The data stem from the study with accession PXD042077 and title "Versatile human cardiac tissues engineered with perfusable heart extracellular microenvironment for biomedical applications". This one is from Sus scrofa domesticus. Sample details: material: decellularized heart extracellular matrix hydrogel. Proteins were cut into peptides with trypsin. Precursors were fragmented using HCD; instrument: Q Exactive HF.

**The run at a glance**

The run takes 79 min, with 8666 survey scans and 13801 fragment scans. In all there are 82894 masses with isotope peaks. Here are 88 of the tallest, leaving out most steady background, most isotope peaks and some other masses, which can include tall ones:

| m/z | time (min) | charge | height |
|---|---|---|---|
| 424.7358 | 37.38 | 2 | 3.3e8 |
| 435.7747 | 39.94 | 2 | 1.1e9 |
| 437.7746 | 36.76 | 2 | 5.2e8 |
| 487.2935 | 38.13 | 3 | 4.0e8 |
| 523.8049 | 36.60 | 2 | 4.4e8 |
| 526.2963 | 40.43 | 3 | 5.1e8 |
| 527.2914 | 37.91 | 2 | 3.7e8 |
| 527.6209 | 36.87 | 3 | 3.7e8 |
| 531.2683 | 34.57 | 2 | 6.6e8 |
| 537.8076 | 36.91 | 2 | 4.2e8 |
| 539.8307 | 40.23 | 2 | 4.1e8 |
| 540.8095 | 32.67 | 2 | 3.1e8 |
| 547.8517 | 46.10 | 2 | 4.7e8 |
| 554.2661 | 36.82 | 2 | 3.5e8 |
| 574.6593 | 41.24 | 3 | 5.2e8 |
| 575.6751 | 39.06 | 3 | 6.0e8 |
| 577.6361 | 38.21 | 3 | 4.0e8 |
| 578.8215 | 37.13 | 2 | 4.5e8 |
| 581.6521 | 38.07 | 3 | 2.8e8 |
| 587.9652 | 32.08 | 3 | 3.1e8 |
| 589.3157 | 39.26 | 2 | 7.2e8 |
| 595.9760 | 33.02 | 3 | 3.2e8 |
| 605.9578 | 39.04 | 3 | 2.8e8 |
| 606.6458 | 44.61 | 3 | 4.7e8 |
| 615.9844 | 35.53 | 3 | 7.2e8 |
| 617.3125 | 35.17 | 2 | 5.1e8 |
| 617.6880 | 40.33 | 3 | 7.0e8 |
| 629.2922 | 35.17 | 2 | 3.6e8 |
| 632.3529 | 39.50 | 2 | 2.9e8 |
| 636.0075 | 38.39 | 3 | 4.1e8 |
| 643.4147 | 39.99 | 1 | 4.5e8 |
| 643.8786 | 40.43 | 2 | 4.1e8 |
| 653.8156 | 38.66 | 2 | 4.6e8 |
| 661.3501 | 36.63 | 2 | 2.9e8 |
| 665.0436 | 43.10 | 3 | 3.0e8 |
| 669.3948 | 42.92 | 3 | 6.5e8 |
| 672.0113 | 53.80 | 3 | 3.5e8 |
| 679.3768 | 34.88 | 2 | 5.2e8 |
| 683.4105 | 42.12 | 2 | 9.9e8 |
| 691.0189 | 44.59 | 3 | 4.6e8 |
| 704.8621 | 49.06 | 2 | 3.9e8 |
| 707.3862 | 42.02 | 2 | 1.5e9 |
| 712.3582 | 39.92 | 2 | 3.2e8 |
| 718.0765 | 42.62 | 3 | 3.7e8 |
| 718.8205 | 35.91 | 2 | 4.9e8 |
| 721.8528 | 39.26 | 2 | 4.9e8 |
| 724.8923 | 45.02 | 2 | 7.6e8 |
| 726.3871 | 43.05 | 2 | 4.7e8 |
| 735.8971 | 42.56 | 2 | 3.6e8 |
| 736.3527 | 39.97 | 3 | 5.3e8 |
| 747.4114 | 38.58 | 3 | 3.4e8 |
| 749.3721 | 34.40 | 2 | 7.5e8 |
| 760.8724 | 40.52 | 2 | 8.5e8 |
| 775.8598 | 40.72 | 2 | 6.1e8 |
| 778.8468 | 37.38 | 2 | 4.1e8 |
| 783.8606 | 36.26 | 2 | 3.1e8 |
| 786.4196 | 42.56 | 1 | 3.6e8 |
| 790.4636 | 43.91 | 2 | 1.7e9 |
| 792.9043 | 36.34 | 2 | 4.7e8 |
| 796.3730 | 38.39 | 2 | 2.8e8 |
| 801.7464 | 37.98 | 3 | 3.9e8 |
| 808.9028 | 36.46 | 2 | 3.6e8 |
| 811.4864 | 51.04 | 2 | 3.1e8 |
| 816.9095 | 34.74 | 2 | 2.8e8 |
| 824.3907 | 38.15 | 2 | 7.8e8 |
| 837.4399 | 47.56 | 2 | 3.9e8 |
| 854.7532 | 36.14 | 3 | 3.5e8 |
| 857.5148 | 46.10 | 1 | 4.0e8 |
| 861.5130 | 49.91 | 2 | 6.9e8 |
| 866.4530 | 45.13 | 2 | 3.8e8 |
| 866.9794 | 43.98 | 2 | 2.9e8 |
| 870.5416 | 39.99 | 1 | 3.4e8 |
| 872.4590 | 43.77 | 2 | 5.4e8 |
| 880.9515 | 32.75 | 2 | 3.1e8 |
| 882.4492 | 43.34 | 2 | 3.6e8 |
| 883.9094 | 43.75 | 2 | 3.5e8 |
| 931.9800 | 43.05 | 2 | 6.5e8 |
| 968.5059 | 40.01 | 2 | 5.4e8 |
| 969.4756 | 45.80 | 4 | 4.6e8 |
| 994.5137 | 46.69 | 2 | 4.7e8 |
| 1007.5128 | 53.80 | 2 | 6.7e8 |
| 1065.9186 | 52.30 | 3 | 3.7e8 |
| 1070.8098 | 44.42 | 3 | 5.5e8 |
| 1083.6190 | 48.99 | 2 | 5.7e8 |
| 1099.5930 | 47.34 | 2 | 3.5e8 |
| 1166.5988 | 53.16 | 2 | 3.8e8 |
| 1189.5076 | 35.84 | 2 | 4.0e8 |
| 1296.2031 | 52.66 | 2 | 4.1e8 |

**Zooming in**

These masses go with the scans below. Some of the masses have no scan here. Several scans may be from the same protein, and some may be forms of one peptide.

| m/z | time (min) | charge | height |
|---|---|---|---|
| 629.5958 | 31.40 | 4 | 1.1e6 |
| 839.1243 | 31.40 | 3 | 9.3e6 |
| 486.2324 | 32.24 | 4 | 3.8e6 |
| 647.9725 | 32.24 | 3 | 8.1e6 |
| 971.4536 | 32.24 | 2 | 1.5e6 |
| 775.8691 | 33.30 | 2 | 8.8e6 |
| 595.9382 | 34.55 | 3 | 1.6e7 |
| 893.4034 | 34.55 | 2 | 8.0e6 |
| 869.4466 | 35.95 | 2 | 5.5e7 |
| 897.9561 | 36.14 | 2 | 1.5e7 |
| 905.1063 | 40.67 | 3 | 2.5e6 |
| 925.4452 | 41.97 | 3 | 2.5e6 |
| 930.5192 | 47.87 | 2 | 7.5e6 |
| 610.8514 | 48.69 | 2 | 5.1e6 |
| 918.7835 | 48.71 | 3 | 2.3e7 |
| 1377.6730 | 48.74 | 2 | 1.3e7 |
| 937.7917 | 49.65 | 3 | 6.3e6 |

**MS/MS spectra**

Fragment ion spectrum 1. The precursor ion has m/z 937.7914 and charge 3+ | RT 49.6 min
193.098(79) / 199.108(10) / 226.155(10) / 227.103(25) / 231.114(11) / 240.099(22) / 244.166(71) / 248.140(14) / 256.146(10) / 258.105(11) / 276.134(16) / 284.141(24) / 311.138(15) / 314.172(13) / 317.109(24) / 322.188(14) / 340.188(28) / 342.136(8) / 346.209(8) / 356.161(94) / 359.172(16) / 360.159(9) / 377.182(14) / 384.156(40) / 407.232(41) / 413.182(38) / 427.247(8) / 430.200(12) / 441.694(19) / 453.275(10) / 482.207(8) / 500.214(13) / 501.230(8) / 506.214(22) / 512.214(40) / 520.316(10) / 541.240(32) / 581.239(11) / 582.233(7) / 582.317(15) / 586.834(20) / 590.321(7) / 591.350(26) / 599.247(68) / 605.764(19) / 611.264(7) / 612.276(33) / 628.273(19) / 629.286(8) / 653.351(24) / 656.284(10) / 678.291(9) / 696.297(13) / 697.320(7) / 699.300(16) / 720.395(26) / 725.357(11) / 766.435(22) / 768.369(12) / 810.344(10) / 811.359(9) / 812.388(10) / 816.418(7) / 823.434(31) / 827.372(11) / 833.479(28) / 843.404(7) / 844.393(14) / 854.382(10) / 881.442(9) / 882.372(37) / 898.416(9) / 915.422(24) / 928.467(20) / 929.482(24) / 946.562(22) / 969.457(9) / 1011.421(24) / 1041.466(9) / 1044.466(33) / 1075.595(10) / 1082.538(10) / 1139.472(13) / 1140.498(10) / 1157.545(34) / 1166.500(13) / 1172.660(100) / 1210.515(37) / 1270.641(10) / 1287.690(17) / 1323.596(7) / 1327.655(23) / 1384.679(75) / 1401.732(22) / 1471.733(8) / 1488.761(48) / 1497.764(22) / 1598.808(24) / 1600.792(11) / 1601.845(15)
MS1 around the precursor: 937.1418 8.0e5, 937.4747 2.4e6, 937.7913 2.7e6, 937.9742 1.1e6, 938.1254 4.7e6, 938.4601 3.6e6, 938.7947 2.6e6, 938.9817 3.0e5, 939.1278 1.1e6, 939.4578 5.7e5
Best match: (cam)-YYQSPWEQAISNDPELLEALYPK
Certainty: moderate
Source protein: Myozenin 2 (A0A4X1V397), if the peptide is right
Matched peaks: 244.166 [y2], 407.232 [y3], 520.316 [y4], 591.350 [y5], 720.395 [y6], 833.479 [y7], 946.562 [y8], 1075.595 [y9], 1172.660 [y10], 586.834 [y10 2+], 1287.690 [y11], 1401.732 [y12], 1488.761 [y13], 1601.845 [y14], 384.156 [b2], 512.214 [b3], 599.247 [b4], 696.297 [b5], 882.372 [b6], 1011.421 [b7], 1139.472 [b8], 1210.515 [b9], 1323.596 [b10], 226.155 [y2-H2O], 1471.733 [y13-NH3], 581.239 [b4-H2O], 678.291 [b5-H2O], 193.098 [a1], 356.161 [a2], 854.382 [a6], 199.108 [int(PE-CO)], 227.103 [int(PE)], 256.146 [int(PW-CO)], 284.141 [int(PW)], 314.172 [int(LEA)], 317.109 [int(SND)], 340.188 [int(PEL)], 413.182 [int(PWE)], 453.275 [int(PELL)], 500.214 [int(SPWE)], 541.240 [int(PWEQ)], 582.317 [int(PELLE)], 612.276 [int(PWEQA)], 653.351 [int(PELLEA)]

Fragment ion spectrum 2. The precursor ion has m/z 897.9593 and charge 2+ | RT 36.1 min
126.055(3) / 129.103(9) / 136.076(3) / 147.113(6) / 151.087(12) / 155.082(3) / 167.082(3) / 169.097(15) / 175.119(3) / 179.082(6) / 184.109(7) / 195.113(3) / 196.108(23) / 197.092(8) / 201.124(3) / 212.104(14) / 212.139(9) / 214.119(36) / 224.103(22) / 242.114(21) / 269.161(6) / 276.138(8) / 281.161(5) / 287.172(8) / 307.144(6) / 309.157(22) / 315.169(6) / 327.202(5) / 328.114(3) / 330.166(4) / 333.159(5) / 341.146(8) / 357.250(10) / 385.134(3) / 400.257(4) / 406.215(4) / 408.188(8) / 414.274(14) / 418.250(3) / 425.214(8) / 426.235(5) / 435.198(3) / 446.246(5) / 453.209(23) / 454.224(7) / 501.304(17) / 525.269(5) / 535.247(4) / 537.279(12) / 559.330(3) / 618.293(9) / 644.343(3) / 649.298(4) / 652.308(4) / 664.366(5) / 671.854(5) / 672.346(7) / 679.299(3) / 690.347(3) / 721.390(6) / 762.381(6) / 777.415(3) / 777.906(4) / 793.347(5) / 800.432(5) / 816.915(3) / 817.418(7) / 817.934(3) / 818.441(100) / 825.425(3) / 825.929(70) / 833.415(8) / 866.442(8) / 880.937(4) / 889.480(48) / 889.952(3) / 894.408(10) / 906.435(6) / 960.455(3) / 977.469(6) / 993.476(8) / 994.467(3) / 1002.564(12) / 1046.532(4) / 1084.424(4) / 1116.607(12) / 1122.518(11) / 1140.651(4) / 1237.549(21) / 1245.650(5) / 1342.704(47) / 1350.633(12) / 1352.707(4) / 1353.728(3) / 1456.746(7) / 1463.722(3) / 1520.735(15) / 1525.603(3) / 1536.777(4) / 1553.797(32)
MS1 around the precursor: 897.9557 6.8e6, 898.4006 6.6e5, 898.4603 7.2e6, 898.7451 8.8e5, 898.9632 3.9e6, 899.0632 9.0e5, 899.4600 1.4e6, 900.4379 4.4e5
Best match: (cam)-SPPNPENIAPGYSGPLK
Certainty: moderate
Source protein: Myozenin 2 (A0A4X1V397), if the peptide is right
Matched peaks: 147.113 [y1], 357.250 [y3], 414.274 [y4], 501.304 [y5], 664.366 [y6], 721.390 [y7], 818.441 [y8], 889.480 [y9], 1002.564 [y10], 1116.607 [y11], 1245.650 [y12], 1342.704 [y13], 671.854 [y13 2+], 1456.746 [y14], 1553.797 [y15], 825.929 [y16 2+], 242.114 [b2], 453.209 [b4], 679.299 [b6], 793.347 [b7], 906.435 [b8], 977.469 [b9], 129.103 [y1-H2O], 800.432 [y8-H2O], 1536.777 [y15-NH3], 817.418 [y16-NH3 2+], 224.103 [b2-H2O], 435.198 [b4-H2O], 214.119 [a2], 425.214 [a4], 155.082 [int(PG)], 169.097 [int(AP)], 184.109 [int(PN-CO)], 195.113 [int(PP)], 212.104 [int(PN)], 309.157 [int(PPN)], 341.146 [int(NPE)], 525.269 [int(PENIA)], 649.298 [int(PPNPEN)], 136.076 [imm(Y)]

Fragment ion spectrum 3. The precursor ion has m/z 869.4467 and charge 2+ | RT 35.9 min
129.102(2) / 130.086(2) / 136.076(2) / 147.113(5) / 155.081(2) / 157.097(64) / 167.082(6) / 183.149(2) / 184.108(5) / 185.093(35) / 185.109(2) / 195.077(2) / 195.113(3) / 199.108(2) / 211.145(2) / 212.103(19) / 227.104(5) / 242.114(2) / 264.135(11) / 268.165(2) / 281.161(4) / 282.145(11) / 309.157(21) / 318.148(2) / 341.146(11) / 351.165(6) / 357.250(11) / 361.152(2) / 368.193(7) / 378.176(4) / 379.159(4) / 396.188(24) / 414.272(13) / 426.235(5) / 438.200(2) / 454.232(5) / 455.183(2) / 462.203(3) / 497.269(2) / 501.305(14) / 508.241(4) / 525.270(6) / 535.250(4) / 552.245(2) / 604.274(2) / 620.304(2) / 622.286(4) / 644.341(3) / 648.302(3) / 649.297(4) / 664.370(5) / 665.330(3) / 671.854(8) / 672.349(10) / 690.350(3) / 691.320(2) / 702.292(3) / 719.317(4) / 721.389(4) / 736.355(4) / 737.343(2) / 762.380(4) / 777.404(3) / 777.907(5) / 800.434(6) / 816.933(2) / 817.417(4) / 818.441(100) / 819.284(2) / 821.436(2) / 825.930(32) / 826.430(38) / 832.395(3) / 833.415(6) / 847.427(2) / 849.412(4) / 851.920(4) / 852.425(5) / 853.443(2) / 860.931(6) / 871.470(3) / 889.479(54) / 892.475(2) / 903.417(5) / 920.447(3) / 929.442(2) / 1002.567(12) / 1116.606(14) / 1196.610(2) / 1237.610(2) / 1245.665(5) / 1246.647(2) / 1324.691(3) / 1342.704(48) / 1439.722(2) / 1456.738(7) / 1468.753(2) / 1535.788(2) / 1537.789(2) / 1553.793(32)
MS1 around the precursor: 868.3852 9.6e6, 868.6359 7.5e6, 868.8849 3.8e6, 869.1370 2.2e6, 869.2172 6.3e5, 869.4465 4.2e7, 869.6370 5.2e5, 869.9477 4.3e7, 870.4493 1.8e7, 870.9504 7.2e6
Best match: SPPNPENIAPGYSGPLK
Certainty: very strong
Source protein: Myozenin 2 (A0A4X1V397)
Matched peaks: 147.113 [y1], 357.250 [y3], 414.272 [y4], 501.305 [y5], 664.370 [y6], 721.389 [y7], 818.441 [y8], 889.479 [y9], 1002.567 [y10], 1116.606 [y11], 1342.704 [y13], 671.854 [y13 2+], 1456.738 [y14], 1553.793 [y15], 777.404 [y15 2+], 825.930 [y16 2+], 185.093 [b2], 282.145 [b3], 396.188 [b4], 622.286 [b6], 849.412 [b8], 920.447 [b9], 129.102 [y1-H2O], 130.086 [y1-NH3], 800.434 [y8-H2O], 871.470 [y9-H2O], 1324.691 [y13-H2O], 1439.722 [y14-NH3], 1535.788 [y15-H2O], 817.417 [y16-NH3 2+], 167.082 [b2-H2O], 264.135 [b3-H2O], 378.176 [b4-H2O], 379.159 [b4-NH3], 604.274 [b6-H2O], 903.417 [b9-NH3], 157.097 [a2], 368.193 [a4], 860.931 [p-NH3 2+], 155.081 [int(PG)], 183.149 [int(PL-CO)], 184.108 [int(PN-CO)], 195.113 [int(PP)], 199.108 [int(PE-CO)], 211.145 [int(PL)], 212.103 [int(PN)], 227.104 [int(PE)], 242.114 [int(SGP)], 268.165 [int(GPL)], 309.157 [int(PPN)], 318.148 [int(PGY)], 341.146 [int(NPE)], 438.200 [int(PNPE)], 454.232 [int(PENI)], 462.203 [int(PGYSG)], 525.270 [int(PENIA)], 535.250 [int(PPNPE)], 552.245 [int(PNPEN)], 649.297 [int(PPNPEN)], 665.330 [int(PNPENI)], 136.076 [imm(Y)], 185.109 [int(PN-CO) isotope], 777.907 [y15 2+ isotope], 826.430 [y16 2+ isotope]

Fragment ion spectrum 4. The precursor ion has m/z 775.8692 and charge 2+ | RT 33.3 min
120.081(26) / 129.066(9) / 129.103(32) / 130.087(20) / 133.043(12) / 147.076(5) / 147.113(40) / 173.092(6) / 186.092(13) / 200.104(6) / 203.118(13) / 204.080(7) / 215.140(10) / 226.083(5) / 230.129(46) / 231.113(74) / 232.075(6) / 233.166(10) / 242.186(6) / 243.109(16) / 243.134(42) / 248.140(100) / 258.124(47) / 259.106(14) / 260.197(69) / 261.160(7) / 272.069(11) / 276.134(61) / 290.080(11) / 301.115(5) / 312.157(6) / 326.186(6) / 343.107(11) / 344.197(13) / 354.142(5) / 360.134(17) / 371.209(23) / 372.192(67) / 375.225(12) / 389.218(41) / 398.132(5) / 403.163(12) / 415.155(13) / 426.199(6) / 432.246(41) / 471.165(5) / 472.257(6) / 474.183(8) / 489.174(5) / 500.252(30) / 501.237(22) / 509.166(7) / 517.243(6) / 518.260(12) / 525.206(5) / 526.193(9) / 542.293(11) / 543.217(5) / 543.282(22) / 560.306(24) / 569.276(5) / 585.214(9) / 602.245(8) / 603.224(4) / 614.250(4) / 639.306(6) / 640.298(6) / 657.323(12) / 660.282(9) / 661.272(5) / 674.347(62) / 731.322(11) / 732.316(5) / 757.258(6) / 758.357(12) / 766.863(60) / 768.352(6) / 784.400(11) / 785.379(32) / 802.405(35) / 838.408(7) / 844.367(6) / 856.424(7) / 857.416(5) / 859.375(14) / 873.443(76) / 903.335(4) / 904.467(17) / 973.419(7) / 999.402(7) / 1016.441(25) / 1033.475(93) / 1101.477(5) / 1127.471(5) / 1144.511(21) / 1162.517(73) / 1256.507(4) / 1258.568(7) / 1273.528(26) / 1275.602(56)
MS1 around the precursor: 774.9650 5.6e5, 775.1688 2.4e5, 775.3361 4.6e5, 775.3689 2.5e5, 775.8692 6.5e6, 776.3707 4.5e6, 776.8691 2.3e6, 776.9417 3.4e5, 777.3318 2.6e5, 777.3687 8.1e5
Best match: QFLEC(cam)AQNQGDLK
Certainty: very strong
Source protein: Coiled-coil-helix-coiled-coil-helix domain containing 2 (CHCHD2, A0A4X1SZD7)
Matched peaks: 147.113 [y1], 260.197 [y2], 375.225 [y3], 432.246 [y4], 560.306 [y5], 674.347 [y6], 802.405 [y7], 873.443 [y8], 1033.475 [y9], 517.243 [y9 2+], 1162.517 [y10], 1275.602 [y11], 276.134 [b2], 389.218 [b3], 518.260 [b4], 129.103 [y1-H2O], 130.087 [y1-NH3], 242.186 [y2-H2O], 542.293 [y5-H2O], 543.282 [y5-NH3], 657.323 [y6-NH3], 784.400 [y7-H2O], 785.379 [y7-NH3], 856.424 [y8-NH3], 1016.441 [y9-NH3], 1144.511 [y10-H2O], 1258.568 [y11-NH3], 258.124 [b2-H2O], 259.106 [b2-NH3], 371.209 [b3-H2O], 372.192 [b3-NH3], 500.252 [b4-H2O], 501.237 [b4-NH3], 660.282 [b5-H2O], 661.272 [b5-NH3], 731.322 [b6-H2O], 859.375 [b7-H2O], 973.419 [b8-H2O], 1101.477 [b9-H2O], 1273.528 [b11-H2O], 248.140 [a2], 766.863 [p-H2O 2+], 200.104 [int(AQ)], 204.080 [int(C(cam)A-CO)], 215.140 [int(LE-CO)], 232.075 [int(C(cam)A)], 233.166 [int(FL-CO)], 243.109 [int(QN)], 243.134 [int(LE)], 261.160 [int(FL)], 272.069 [int(EC(cam)-H2O)], 290.080 [int(EC(cam))], 301.115 [int(QGD)], 360.134 [int(C(cam)AQ)], 403.163 [int(LEC(cam))], 415.155 [int(NQGD)], 489.174 [int(EC(cam)AQ)], 120.081 [imm(F)], 133.043 [imm(C(cam))]

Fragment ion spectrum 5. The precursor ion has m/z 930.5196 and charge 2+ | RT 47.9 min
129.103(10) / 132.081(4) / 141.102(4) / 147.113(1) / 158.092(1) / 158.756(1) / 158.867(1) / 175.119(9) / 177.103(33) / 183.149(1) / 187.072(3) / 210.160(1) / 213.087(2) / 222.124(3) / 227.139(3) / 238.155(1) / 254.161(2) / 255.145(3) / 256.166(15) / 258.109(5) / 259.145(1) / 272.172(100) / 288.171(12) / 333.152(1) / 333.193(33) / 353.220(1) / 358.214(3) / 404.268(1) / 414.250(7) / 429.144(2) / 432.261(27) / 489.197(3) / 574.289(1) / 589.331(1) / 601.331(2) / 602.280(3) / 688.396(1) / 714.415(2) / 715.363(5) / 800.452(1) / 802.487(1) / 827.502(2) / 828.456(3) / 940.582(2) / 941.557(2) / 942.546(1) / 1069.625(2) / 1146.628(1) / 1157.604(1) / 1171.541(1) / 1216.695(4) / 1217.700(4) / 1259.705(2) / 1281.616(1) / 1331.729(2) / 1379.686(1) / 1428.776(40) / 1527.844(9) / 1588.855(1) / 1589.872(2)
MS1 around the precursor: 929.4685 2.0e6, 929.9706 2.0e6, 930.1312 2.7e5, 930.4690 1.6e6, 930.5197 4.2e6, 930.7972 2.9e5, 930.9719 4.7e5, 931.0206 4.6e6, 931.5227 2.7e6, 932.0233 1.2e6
Best match: (cam)-FKVPDFELLLLTDPR
Certainty: moderate
Source protein: Myozenin 2 (A0A4X1V397), if the peptide is right
Matched peaks: 175.119 [y1], 272.172 [y2], 601.331 [y5], 714.415 [y6], 827.502 [y7], 414.250 [y7 2+], 940.582 [y8], 1069.625 [y9], 1216.695 [y10], 1331.729 [y11], 1428.776 [y12], 1527.844 [y13], 333.193 [b2], 432.261 [b3], 1146.628 [b9], 1259.705 [b10], 1588.855 [b13], 158.092 [y1-NH3], 254.161 [y2-H2O], 255.145 [y2-NH3], 177.103 [a1], 404.268 [a3], 213.087 [int(PD)], 489.197 [int(PDFE)], 602.280 [int(PDFEL)], 715.363 [int(PDFELL)], 1217.700 [y10 isotope]

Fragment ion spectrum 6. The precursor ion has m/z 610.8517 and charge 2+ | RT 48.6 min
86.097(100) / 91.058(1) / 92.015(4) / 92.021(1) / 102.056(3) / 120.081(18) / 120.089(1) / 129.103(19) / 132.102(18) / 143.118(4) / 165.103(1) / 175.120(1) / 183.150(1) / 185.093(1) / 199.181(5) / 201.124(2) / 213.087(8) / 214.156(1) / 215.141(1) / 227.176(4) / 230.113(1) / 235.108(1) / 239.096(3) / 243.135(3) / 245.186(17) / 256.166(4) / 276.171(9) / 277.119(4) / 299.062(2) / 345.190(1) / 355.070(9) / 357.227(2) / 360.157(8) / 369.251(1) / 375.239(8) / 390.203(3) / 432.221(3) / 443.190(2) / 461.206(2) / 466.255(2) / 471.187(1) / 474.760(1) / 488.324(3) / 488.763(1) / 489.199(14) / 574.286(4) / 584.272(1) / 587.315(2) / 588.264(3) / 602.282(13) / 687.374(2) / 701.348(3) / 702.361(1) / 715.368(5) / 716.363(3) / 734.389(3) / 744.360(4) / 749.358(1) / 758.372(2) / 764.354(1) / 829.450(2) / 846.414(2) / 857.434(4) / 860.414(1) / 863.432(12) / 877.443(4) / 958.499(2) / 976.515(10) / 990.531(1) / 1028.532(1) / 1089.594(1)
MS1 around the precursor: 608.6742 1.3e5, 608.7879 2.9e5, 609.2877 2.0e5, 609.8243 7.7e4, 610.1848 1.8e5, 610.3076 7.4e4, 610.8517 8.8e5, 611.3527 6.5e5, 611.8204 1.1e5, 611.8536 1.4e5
Best match: FKVPDFELLL
Certainty: very strong
Source protein: Myozenin 2 (A0A4X1V397)
Matched peaks: 132.102 [y1], 245.186 [y2], 276.171 [b2], 375.239 [b3], 587.315 [b5], 734.389 [b6], 863.432 [b7], 432.221 [b7 2+], 976.515 [b8], 488.763 [b8 2+], 1089.594 [b9], 227.176 [y2-H2O], 357.227 [b3-H2O], 958.499 [b8-H2O], 185.093 [int(PD-CO)], 213.087 [int(PD)], 215.141 [int(EL-CO)], 243.135 [int(EL)], 277.119 [int(FE)], 360.157 [int(PDF)], 390.203 [int(FEL)], 489.199 [int(PDFE)], 602.282 [int(PDFEL)], 715.368 [int(PDFELL)], 86.097 [imm(L/I)], 102.056 [imm(E)], 120.081 [imm(F)]

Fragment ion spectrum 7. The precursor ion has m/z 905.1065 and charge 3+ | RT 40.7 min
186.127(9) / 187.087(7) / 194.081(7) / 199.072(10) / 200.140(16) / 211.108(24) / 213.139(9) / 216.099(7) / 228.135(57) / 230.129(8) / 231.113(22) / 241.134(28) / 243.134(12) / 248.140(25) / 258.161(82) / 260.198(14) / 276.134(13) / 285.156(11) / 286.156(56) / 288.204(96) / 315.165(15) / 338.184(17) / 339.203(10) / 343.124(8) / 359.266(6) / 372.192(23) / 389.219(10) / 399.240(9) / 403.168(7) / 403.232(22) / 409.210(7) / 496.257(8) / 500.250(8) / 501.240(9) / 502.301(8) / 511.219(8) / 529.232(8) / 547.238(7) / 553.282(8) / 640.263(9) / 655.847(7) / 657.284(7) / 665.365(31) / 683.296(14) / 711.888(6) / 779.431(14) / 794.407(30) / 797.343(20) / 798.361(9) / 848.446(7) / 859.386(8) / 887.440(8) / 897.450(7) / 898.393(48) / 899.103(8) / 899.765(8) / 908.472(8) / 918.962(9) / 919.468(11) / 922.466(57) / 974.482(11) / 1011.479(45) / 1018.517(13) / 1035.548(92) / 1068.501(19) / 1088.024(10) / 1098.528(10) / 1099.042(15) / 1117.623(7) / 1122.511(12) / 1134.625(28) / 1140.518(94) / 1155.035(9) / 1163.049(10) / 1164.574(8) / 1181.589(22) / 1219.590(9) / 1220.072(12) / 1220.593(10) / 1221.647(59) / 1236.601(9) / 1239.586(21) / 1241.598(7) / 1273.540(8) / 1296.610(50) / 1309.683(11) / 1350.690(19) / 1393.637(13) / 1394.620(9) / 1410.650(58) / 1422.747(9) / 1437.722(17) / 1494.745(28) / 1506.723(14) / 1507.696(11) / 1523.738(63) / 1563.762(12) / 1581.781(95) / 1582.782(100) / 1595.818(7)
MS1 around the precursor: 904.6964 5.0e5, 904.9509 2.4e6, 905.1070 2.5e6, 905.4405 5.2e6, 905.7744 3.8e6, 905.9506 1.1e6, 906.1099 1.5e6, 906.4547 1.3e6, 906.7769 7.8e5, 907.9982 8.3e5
Against scan 4, the neutral mass is about 1162.57 Da heavier. Recurring here: that scan's b2, b3 and y2. Shifted by that mass, divided by the ion's charge: that scan's y1 to 1309.683 (y11 here), y9 2+ to 1098.528 (y19 2+ here).
Best match: QFLEC(cam)AQNQGDLKLC(cam)EGFSEVLK
Certainty: strong
Source protein: Coiled-coil-helix-coiled-coil-helix domain containing 2 (CHCHD2, A0A4X1SZD7)
Matched peaks: 260.198 [y2], 359.266 [y3], 779.431 [y7], 908.472 [y8], 1068.501 [y9], 1181.589 [y10], 1309.683 [y11], 711.888 [y12 2+], 918.962 [y16 2+], 1018.517 [y18 2+], 1098.528 [y19 2+], 1163.049 [y20 2+], 1219.590 [y21 2+], 276.134 [b2], 389.219 [b3], 974.482 [y17-NH3 2+], 372.192 [b3-NH3], 500.250 [b4-H2O], 501.240 [b4-NH3], 859.386 [b7-H2O], 1273.540 [b11-H2O], 248.140 [a2], 899.103 [p-H2O 3+], 919.468 [y16 2+ isotope]

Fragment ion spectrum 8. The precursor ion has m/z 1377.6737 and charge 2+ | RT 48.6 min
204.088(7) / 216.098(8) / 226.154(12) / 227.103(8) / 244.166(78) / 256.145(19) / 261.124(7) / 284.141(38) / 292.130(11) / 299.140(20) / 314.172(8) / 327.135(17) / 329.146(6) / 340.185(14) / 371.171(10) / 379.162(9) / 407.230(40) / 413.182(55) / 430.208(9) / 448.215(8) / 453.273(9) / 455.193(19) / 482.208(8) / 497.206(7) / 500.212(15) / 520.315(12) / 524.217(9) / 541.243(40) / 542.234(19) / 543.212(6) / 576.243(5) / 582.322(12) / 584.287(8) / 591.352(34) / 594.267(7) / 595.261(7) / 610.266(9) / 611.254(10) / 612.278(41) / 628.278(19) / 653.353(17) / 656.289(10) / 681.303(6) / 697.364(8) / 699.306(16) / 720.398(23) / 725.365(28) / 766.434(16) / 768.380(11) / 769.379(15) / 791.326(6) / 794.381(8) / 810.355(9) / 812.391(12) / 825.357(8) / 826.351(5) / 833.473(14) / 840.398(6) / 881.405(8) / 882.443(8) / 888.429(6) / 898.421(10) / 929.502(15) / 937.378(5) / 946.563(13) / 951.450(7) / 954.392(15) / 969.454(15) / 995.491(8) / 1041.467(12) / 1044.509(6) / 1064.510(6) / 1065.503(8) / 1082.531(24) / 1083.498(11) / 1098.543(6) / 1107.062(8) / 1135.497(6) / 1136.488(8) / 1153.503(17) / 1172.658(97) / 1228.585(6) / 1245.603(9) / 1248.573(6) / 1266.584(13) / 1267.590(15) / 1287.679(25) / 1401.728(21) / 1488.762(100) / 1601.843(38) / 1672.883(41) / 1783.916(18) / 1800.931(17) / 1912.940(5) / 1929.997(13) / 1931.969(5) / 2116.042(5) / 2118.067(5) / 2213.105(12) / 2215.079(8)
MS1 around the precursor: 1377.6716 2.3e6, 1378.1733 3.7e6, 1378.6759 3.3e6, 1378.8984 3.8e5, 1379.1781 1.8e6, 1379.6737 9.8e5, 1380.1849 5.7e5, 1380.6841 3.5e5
Best match: YYQSPWEQAISNDPELLEALYPK
Certainty: very strong
Source protein: Myozenin 2 (A0A4X1V397)
Matched peaks: 244.166 [y2], 407.230 [y3], 520.315 [y4], 591.352 [y5], 720.398 [y6], 833.473 [y7], 946.563 [y8], 1172.658 [y10], 1287.679 [y11], 1401.728 [y12], 1488.762 [y13], 1601.843 [y14], 1672.883 [y15], 1800.931 [y16], 1929.997 [y17], 2213.105 [y19], 1107.062 [y19 2+], 327.135 [b2], 455.193 [b3], 825.357 [b6], 954.392 [b7], 1153.503 [b9], 1266.584 [b10], 226.154 [y2-H2O], 1783.916 [y16-NH3], 1912.940 [y17-NH3], 1098.543 [y19-NH3 2+], 524.217 [b4-H2O], 937.378 [b7-NH3], 1135.497 [b9-H2O], 1248.573 [b10-H2O], 299.140 [a2], 216.098 [int(QS)], 227.103 [int(PE)], 256.145 [int(PW-CO)], 261.124 [int(YP)], 284.141 [int(PW)], 292.130 [int(YQ)], 314.172 [int(LEA)], 329.146 [int(EQA)], 340.185 [int(PEL)], 371.171 [int(SPW)], 379.162 [int(YQS)], 413.182 [int(PWE)], 453.273 [int(PELL)], 500.212 [int(SPWE)], 541.243 [int(PWEQ)], 612.278 [int(PWEQA)], 653.353 [int(PELLEA)], 725.365 [int(PWEQAI)], 1267.590 [b10 isotope]

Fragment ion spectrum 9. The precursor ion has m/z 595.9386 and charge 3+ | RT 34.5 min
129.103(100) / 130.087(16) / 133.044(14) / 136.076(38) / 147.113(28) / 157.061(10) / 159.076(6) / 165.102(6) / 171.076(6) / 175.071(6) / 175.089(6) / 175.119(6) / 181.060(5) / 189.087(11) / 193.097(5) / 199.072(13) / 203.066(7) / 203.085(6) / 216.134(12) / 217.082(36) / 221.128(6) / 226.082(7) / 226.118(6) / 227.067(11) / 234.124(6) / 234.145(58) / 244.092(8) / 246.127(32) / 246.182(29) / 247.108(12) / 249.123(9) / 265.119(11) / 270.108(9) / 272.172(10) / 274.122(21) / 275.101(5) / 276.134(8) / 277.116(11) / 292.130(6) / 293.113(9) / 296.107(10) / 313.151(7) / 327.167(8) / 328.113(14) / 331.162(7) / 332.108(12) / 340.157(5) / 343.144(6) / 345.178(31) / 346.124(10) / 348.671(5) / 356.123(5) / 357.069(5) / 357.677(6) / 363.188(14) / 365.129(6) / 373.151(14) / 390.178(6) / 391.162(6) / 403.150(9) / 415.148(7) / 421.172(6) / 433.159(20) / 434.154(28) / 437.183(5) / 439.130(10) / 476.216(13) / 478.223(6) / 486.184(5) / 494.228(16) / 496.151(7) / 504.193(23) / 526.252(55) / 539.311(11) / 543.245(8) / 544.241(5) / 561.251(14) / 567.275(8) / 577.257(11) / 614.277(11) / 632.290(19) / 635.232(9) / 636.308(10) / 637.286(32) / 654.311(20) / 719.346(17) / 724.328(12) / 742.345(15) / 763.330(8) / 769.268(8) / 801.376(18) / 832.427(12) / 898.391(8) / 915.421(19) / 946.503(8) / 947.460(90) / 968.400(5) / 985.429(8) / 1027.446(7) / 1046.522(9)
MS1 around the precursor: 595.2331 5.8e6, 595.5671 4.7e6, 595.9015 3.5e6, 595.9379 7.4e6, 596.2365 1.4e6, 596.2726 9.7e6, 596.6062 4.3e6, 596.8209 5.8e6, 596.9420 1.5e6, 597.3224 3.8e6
Best match: SDKYTFENFQYESK
Certainty: very strong
Source protein: Myozenin 2 (A0A4X1V397)
Matched peaks: 147.113 [y1], 234.145 [y2], 363.188 [y3], 526.252 [y4], 654.311 [y5], 801.376 [y6], 915.421 [y7], 203.066 [b2], 331.162 [b3], 494.228 [b4], 742.345 [b6], 985.429 [b8], 129.103 [y1-H2O], 130.087 [y1-NH3], 216.134 [y2-H2O], 345.178 [y3-H2O], 637.286 [y5-NH3], 898.391 [y7-NH3], 1027.446 [y8-NH3], 313.151 [b3-H2O], 476.216 [b4-H2O], 577.257 [b5-H2O], 724.328 [b6-H2O], 968.400 [b8-NH3], 175.071 [a2], 373.151 [int(FEN-H2O)], 390.178 [int(NFQ)], 391.162 [int(FEN)], 421.172 [int(QYE)], 136.076 [imm(Y)]

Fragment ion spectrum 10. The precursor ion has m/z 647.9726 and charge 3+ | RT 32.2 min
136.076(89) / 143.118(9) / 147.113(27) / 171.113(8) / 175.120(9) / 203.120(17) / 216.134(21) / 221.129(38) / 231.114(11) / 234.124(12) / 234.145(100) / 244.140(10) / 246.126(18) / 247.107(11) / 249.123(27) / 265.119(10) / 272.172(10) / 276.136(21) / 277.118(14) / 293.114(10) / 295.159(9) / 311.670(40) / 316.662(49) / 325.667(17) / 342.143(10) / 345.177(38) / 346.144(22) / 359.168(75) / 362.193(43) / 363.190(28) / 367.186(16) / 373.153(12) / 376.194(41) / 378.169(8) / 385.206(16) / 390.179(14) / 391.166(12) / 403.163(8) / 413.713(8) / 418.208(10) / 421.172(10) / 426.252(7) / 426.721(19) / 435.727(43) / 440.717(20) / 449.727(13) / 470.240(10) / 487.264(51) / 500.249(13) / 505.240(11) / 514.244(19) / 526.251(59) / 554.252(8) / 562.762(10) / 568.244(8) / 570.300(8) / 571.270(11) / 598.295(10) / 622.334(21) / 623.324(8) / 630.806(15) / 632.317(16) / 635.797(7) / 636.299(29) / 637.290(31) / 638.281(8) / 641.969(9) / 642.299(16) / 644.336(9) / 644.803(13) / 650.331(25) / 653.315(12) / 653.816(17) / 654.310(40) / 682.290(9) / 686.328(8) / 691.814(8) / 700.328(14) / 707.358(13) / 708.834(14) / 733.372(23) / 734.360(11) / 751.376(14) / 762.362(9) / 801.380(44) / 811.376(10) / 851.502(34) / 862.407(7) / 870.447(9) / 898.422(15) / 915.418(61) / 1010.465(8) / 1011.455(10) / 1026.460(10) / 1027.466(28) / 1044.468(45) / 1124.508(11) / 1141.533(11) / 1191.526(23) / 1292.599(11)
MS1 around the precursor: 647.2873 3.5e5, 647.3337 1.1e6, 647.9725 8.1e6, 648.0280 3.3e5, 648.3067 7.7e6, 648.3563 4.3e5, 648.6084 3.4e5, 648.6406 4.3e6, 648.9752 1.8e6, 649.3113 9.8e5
Relative to scan 9, this peptide measures about 156.10 Da heavier. Shared peaks include scan 9's y1, y2, y3, y4, y5, y6 and y7. Shifted by that mass: that scan's b2 to 359.168 (b3 here), b3 to 487.264 (b4 here), b4 to 650.331 (b5 here), b8 to 1141.533 (b9 here).
Best match: RSDKYTFENFQYESK
Certainty: very strong
Source protein: Myozenin 2 (A0A4X1V397)
Matched peaks: 147.113 [y1], 234.145 [y2], 363.190 [y3], 526.251 [y4], 654.310 [y5], 801.380 [y6], 915.418 [y7], 1044.468 [y8], 1191.526 [y9], 1292.599 [y10], 244.140 [b2], 359.168 [b3], 487.264 [b4], 650.331 [b5], 325.667 [b5 2+], 751.376 [b6], 376.194 [b6 2+], 449.727 [b7 2+], 514.244 [b8 2+], 1141.533 [b9], 571.270 [b9 2+], 644.803 [b10 2+], 708.834 [b11 2+], 216.134 [y2-H2O], 345.177 [y3-H2O], 636.299 [y5-H2O], 637.290 [y5-NH3], 1026.460 [y8-H2O], 638.281 [y10-NH3 2+], 342.143 [b3-NH3], 470.240 [b4-NH3], 632.317 [b5-H2O], 316.662 [b5-H2O 2+], 733.372 [b6-H2O], 734.360 [b6-NH3], 367.186 [b6-H2O 2+], 440.717 [b7-H2O 2+], 1010.465 [b8-NH3], 505.240 [b8-H2O 2+], 1124.508 [b9-NH3], 562.762 [b9-NH3 2+], 635.797 [b10-H2O 2+], 700.328 [b11-NH3 2+], 622.334 [a5], 641.969 [p-H2O 3+], 642.299 [p-NH3 3+], 221.129 [int(TF-CO)], 231.114 [int(TF-H2O)], 247.107 [int(YT-H2O)], 249.123 [int(TF)], 265.119 [int(YT)], 276.136 [int(FQ)], 277.118 [int(FE)], 293.114 [int(YE)], 378.169 [int(TFE)], 390.179 [int(NFQ)], 403.163 [int(QYE-H2O)], 421.172 [int(QYE)], 568.244 [int(FQYE)], 136.076 [imm(Y)]

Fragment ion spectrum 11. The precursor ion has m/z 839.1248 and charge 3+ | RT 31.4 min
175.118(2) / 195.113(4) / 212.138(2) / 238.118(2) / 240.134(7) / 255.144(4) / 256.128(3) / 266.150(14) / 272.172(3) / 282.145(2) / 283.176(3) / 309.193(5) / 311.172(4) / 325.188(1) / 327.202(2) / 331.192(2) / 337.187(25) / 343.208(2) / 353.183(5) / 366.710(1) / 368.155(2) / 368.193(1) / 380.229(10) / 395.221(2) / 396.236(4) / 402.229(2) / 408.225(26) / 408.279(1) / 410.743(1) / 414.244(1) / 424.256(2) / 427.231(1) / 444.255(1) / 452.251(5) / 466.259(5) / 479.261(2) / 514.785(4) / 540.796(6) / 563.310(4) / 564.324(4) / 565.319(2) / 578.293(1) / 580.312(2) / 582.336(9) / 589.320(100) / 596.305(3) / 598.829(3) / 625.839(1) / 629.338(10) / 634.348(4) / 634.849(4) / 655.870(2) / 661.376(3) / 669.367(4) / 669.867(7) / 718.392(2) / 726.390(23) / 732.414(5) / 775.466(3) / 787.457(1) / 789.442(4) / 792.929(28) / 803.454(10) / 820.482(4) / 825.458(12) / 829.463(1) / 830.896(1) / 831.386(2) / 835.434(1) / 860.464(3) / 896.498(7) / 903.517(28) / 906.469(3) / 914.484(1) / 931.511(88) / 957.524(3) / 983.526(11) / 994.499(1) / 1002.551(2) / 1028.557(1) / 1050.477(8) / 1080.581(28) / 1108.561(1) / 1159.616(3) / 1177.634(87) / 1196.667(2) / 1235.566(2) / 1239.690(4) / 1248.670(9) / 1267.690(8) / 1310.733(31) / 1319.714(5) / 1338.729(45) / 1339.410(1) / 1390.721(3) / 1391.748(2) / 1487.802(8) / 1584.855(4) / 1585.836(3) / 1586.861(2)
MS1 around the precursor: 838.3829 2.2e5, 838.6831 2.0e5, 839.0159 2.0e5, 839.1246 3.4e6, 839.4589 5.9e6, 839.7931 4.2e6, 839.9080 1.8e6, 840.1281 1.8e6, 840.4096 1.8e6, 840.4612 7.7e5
Best match: AAPRPAPAAQPPAAAPPSAVGSPAAAPR
Certainty: very strong
Source protein: Coiled-coil-helix-coiled-coil-helix domain containing 2 (CHCHD2, A0A4X1SZD7)
Matched peaks: 175.118 [y1], 272.172 [y2], 343.208 [y3], 414.244 [y4], 582.336 [y6], 669.367 [y7], 726.390 [y8], 825.458 [y9], 896.498 [y10], 983.526 [y11], 1080.581 [y12], 540.796 [y12 2+], 1177.634 [y13], 589.320 [y13 2+], 1248.670 [y14], 1319.714 [y15], 1487.802 [y17], 1584.855 [y18], 792.929 [y18 2+], 240.134 [b3], 396.236 [b4], 564.324 [b6], 661.376 [b7], 331.192 [b7 2+], 732.414 [b8], 366.710 [b8 2+], 803.454 [b9], 402.229 [b9 2+], 931.511 [b10], 466.259 [b10 2+], 1028.557 [b11], 514.785 [b11 2+], 563.310 [b12 2+], 598.829 [b13 2+], 1267.690 [b14], 634.348 [b14 2+], 1338.729 [b15], 669.867 [b15 2+], 718.392 [b16 2+], 255.144 [y2-NH3], 1159.616 [y13-H2O], 580.312 [y13-H2O 2+], 914.484 [b10-NH3], 625.839 [b14-NH3 2+], 212.138 [a3], 903.517 [a10], 1239.690 [a14], 1310.733 [a15], 195.113 [int(PP)], 238.118 [int(PSA-H2O)], 256.128 [int(PSA)], 266.150 [int(PAP)], 282.145 [int(PPS)], 311.172 [int(APAA)], 337.187 [int(PAPA)], 353.183 [int(APPS)], 368.193 [int(PAAQ)], 408.225 [int(PAPAA)], 452.251 [int(PPSAV)], 634.849 [b14 2+ isotope]

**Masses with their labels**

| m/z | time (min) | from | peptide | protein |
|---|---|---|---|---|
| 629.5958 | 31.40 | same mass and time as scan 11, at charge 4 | AAPRPAPAAQPPAAAPPSAVGSPAAAPR | CHCHD2 |
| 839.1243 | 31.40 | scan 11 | AAPRPAPAAQPPAAAPPSAVGSPAAAPR | CHCHD2 |
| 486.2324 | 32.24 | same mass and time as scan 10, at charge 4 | RSDKYTFENFQYESK | Myozenin 2 (A0A4X1V397) |
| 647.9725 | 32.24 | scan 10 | RSDKYTFENFQYESK | Myozenin 2 (A0A4X1V397) |
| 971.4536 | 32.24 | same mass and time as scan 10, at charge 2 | RSDKYTFENFQYESK | Myozenin 2 (A0A4X1V397) |
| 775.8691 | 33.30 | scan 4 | QFLEC(cam)AQNQGDLK | CHCHD2 |
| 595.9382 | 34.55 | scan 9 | SDKYTFENFQYESK | Myozenin 2 (A0A4X1V397) |
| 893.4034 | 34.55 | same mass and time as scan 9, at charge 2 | SDKYTFENFQYESK | Myozenin 2 (A0A4X1V397) |
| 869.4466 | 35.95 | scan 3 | SPPNPENIAPGYSGPLK | Myozenin 2 (A0A4X1V397) |
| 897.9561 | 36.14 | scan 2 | (cam)-SPPNPENIAPGYSGPLK (uncertain) | Myozenin 2 (A0A4X1V397), if the peptide is right |
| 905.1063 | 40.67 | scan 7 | QFLEC(cam)AQNQGDLKLC(cam)EGFSEVLK | CHCHD2 |
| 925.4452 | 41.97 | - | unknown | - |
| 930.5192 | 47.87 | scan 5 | (cam)-FKVPDFELLLLTDPR (uncertain) | Myozenin 2 (A0A4X1V397), if the peptide is right |
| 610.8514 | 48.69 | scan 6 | FKVPDFELLL | Myozenin 2 (A0A4X1V397) |
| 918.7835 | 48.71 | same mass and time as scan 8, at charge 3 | YYQSPWEQAISNDPELLEALYPK | Myozenin 2 (A0A4X1V397) |
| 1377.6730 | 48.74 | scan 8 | YYQSPWEQAISNDPELLEALYPK | Myozenin 2 (A0A4X1V397) |
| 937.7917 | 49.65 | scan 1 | (cam)-YYQSPWEQAISNDPELLEALYPK (uncertain) | Myozenin 2 (A0A4X1V397), if the peptide is right |

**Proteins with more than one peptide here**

- Scans 3, 6, 8, 9 and 10: 5 peptides of Myozenin 2 (A0A4X1V397). These scans cover residues 64-78, 127-143, 158-180 and 215-224 of its 275 residues. Scans 1, 2 and 5 may belong here too.
- Scans 4, 7 and 11: 3 peptides of Coiled-coil-helix-coiled-coil-helix domain containing 2 (CHCHD2, A0A4X1SZD7). These scans cover residues 24-51 and 122-144 of its 153 residues.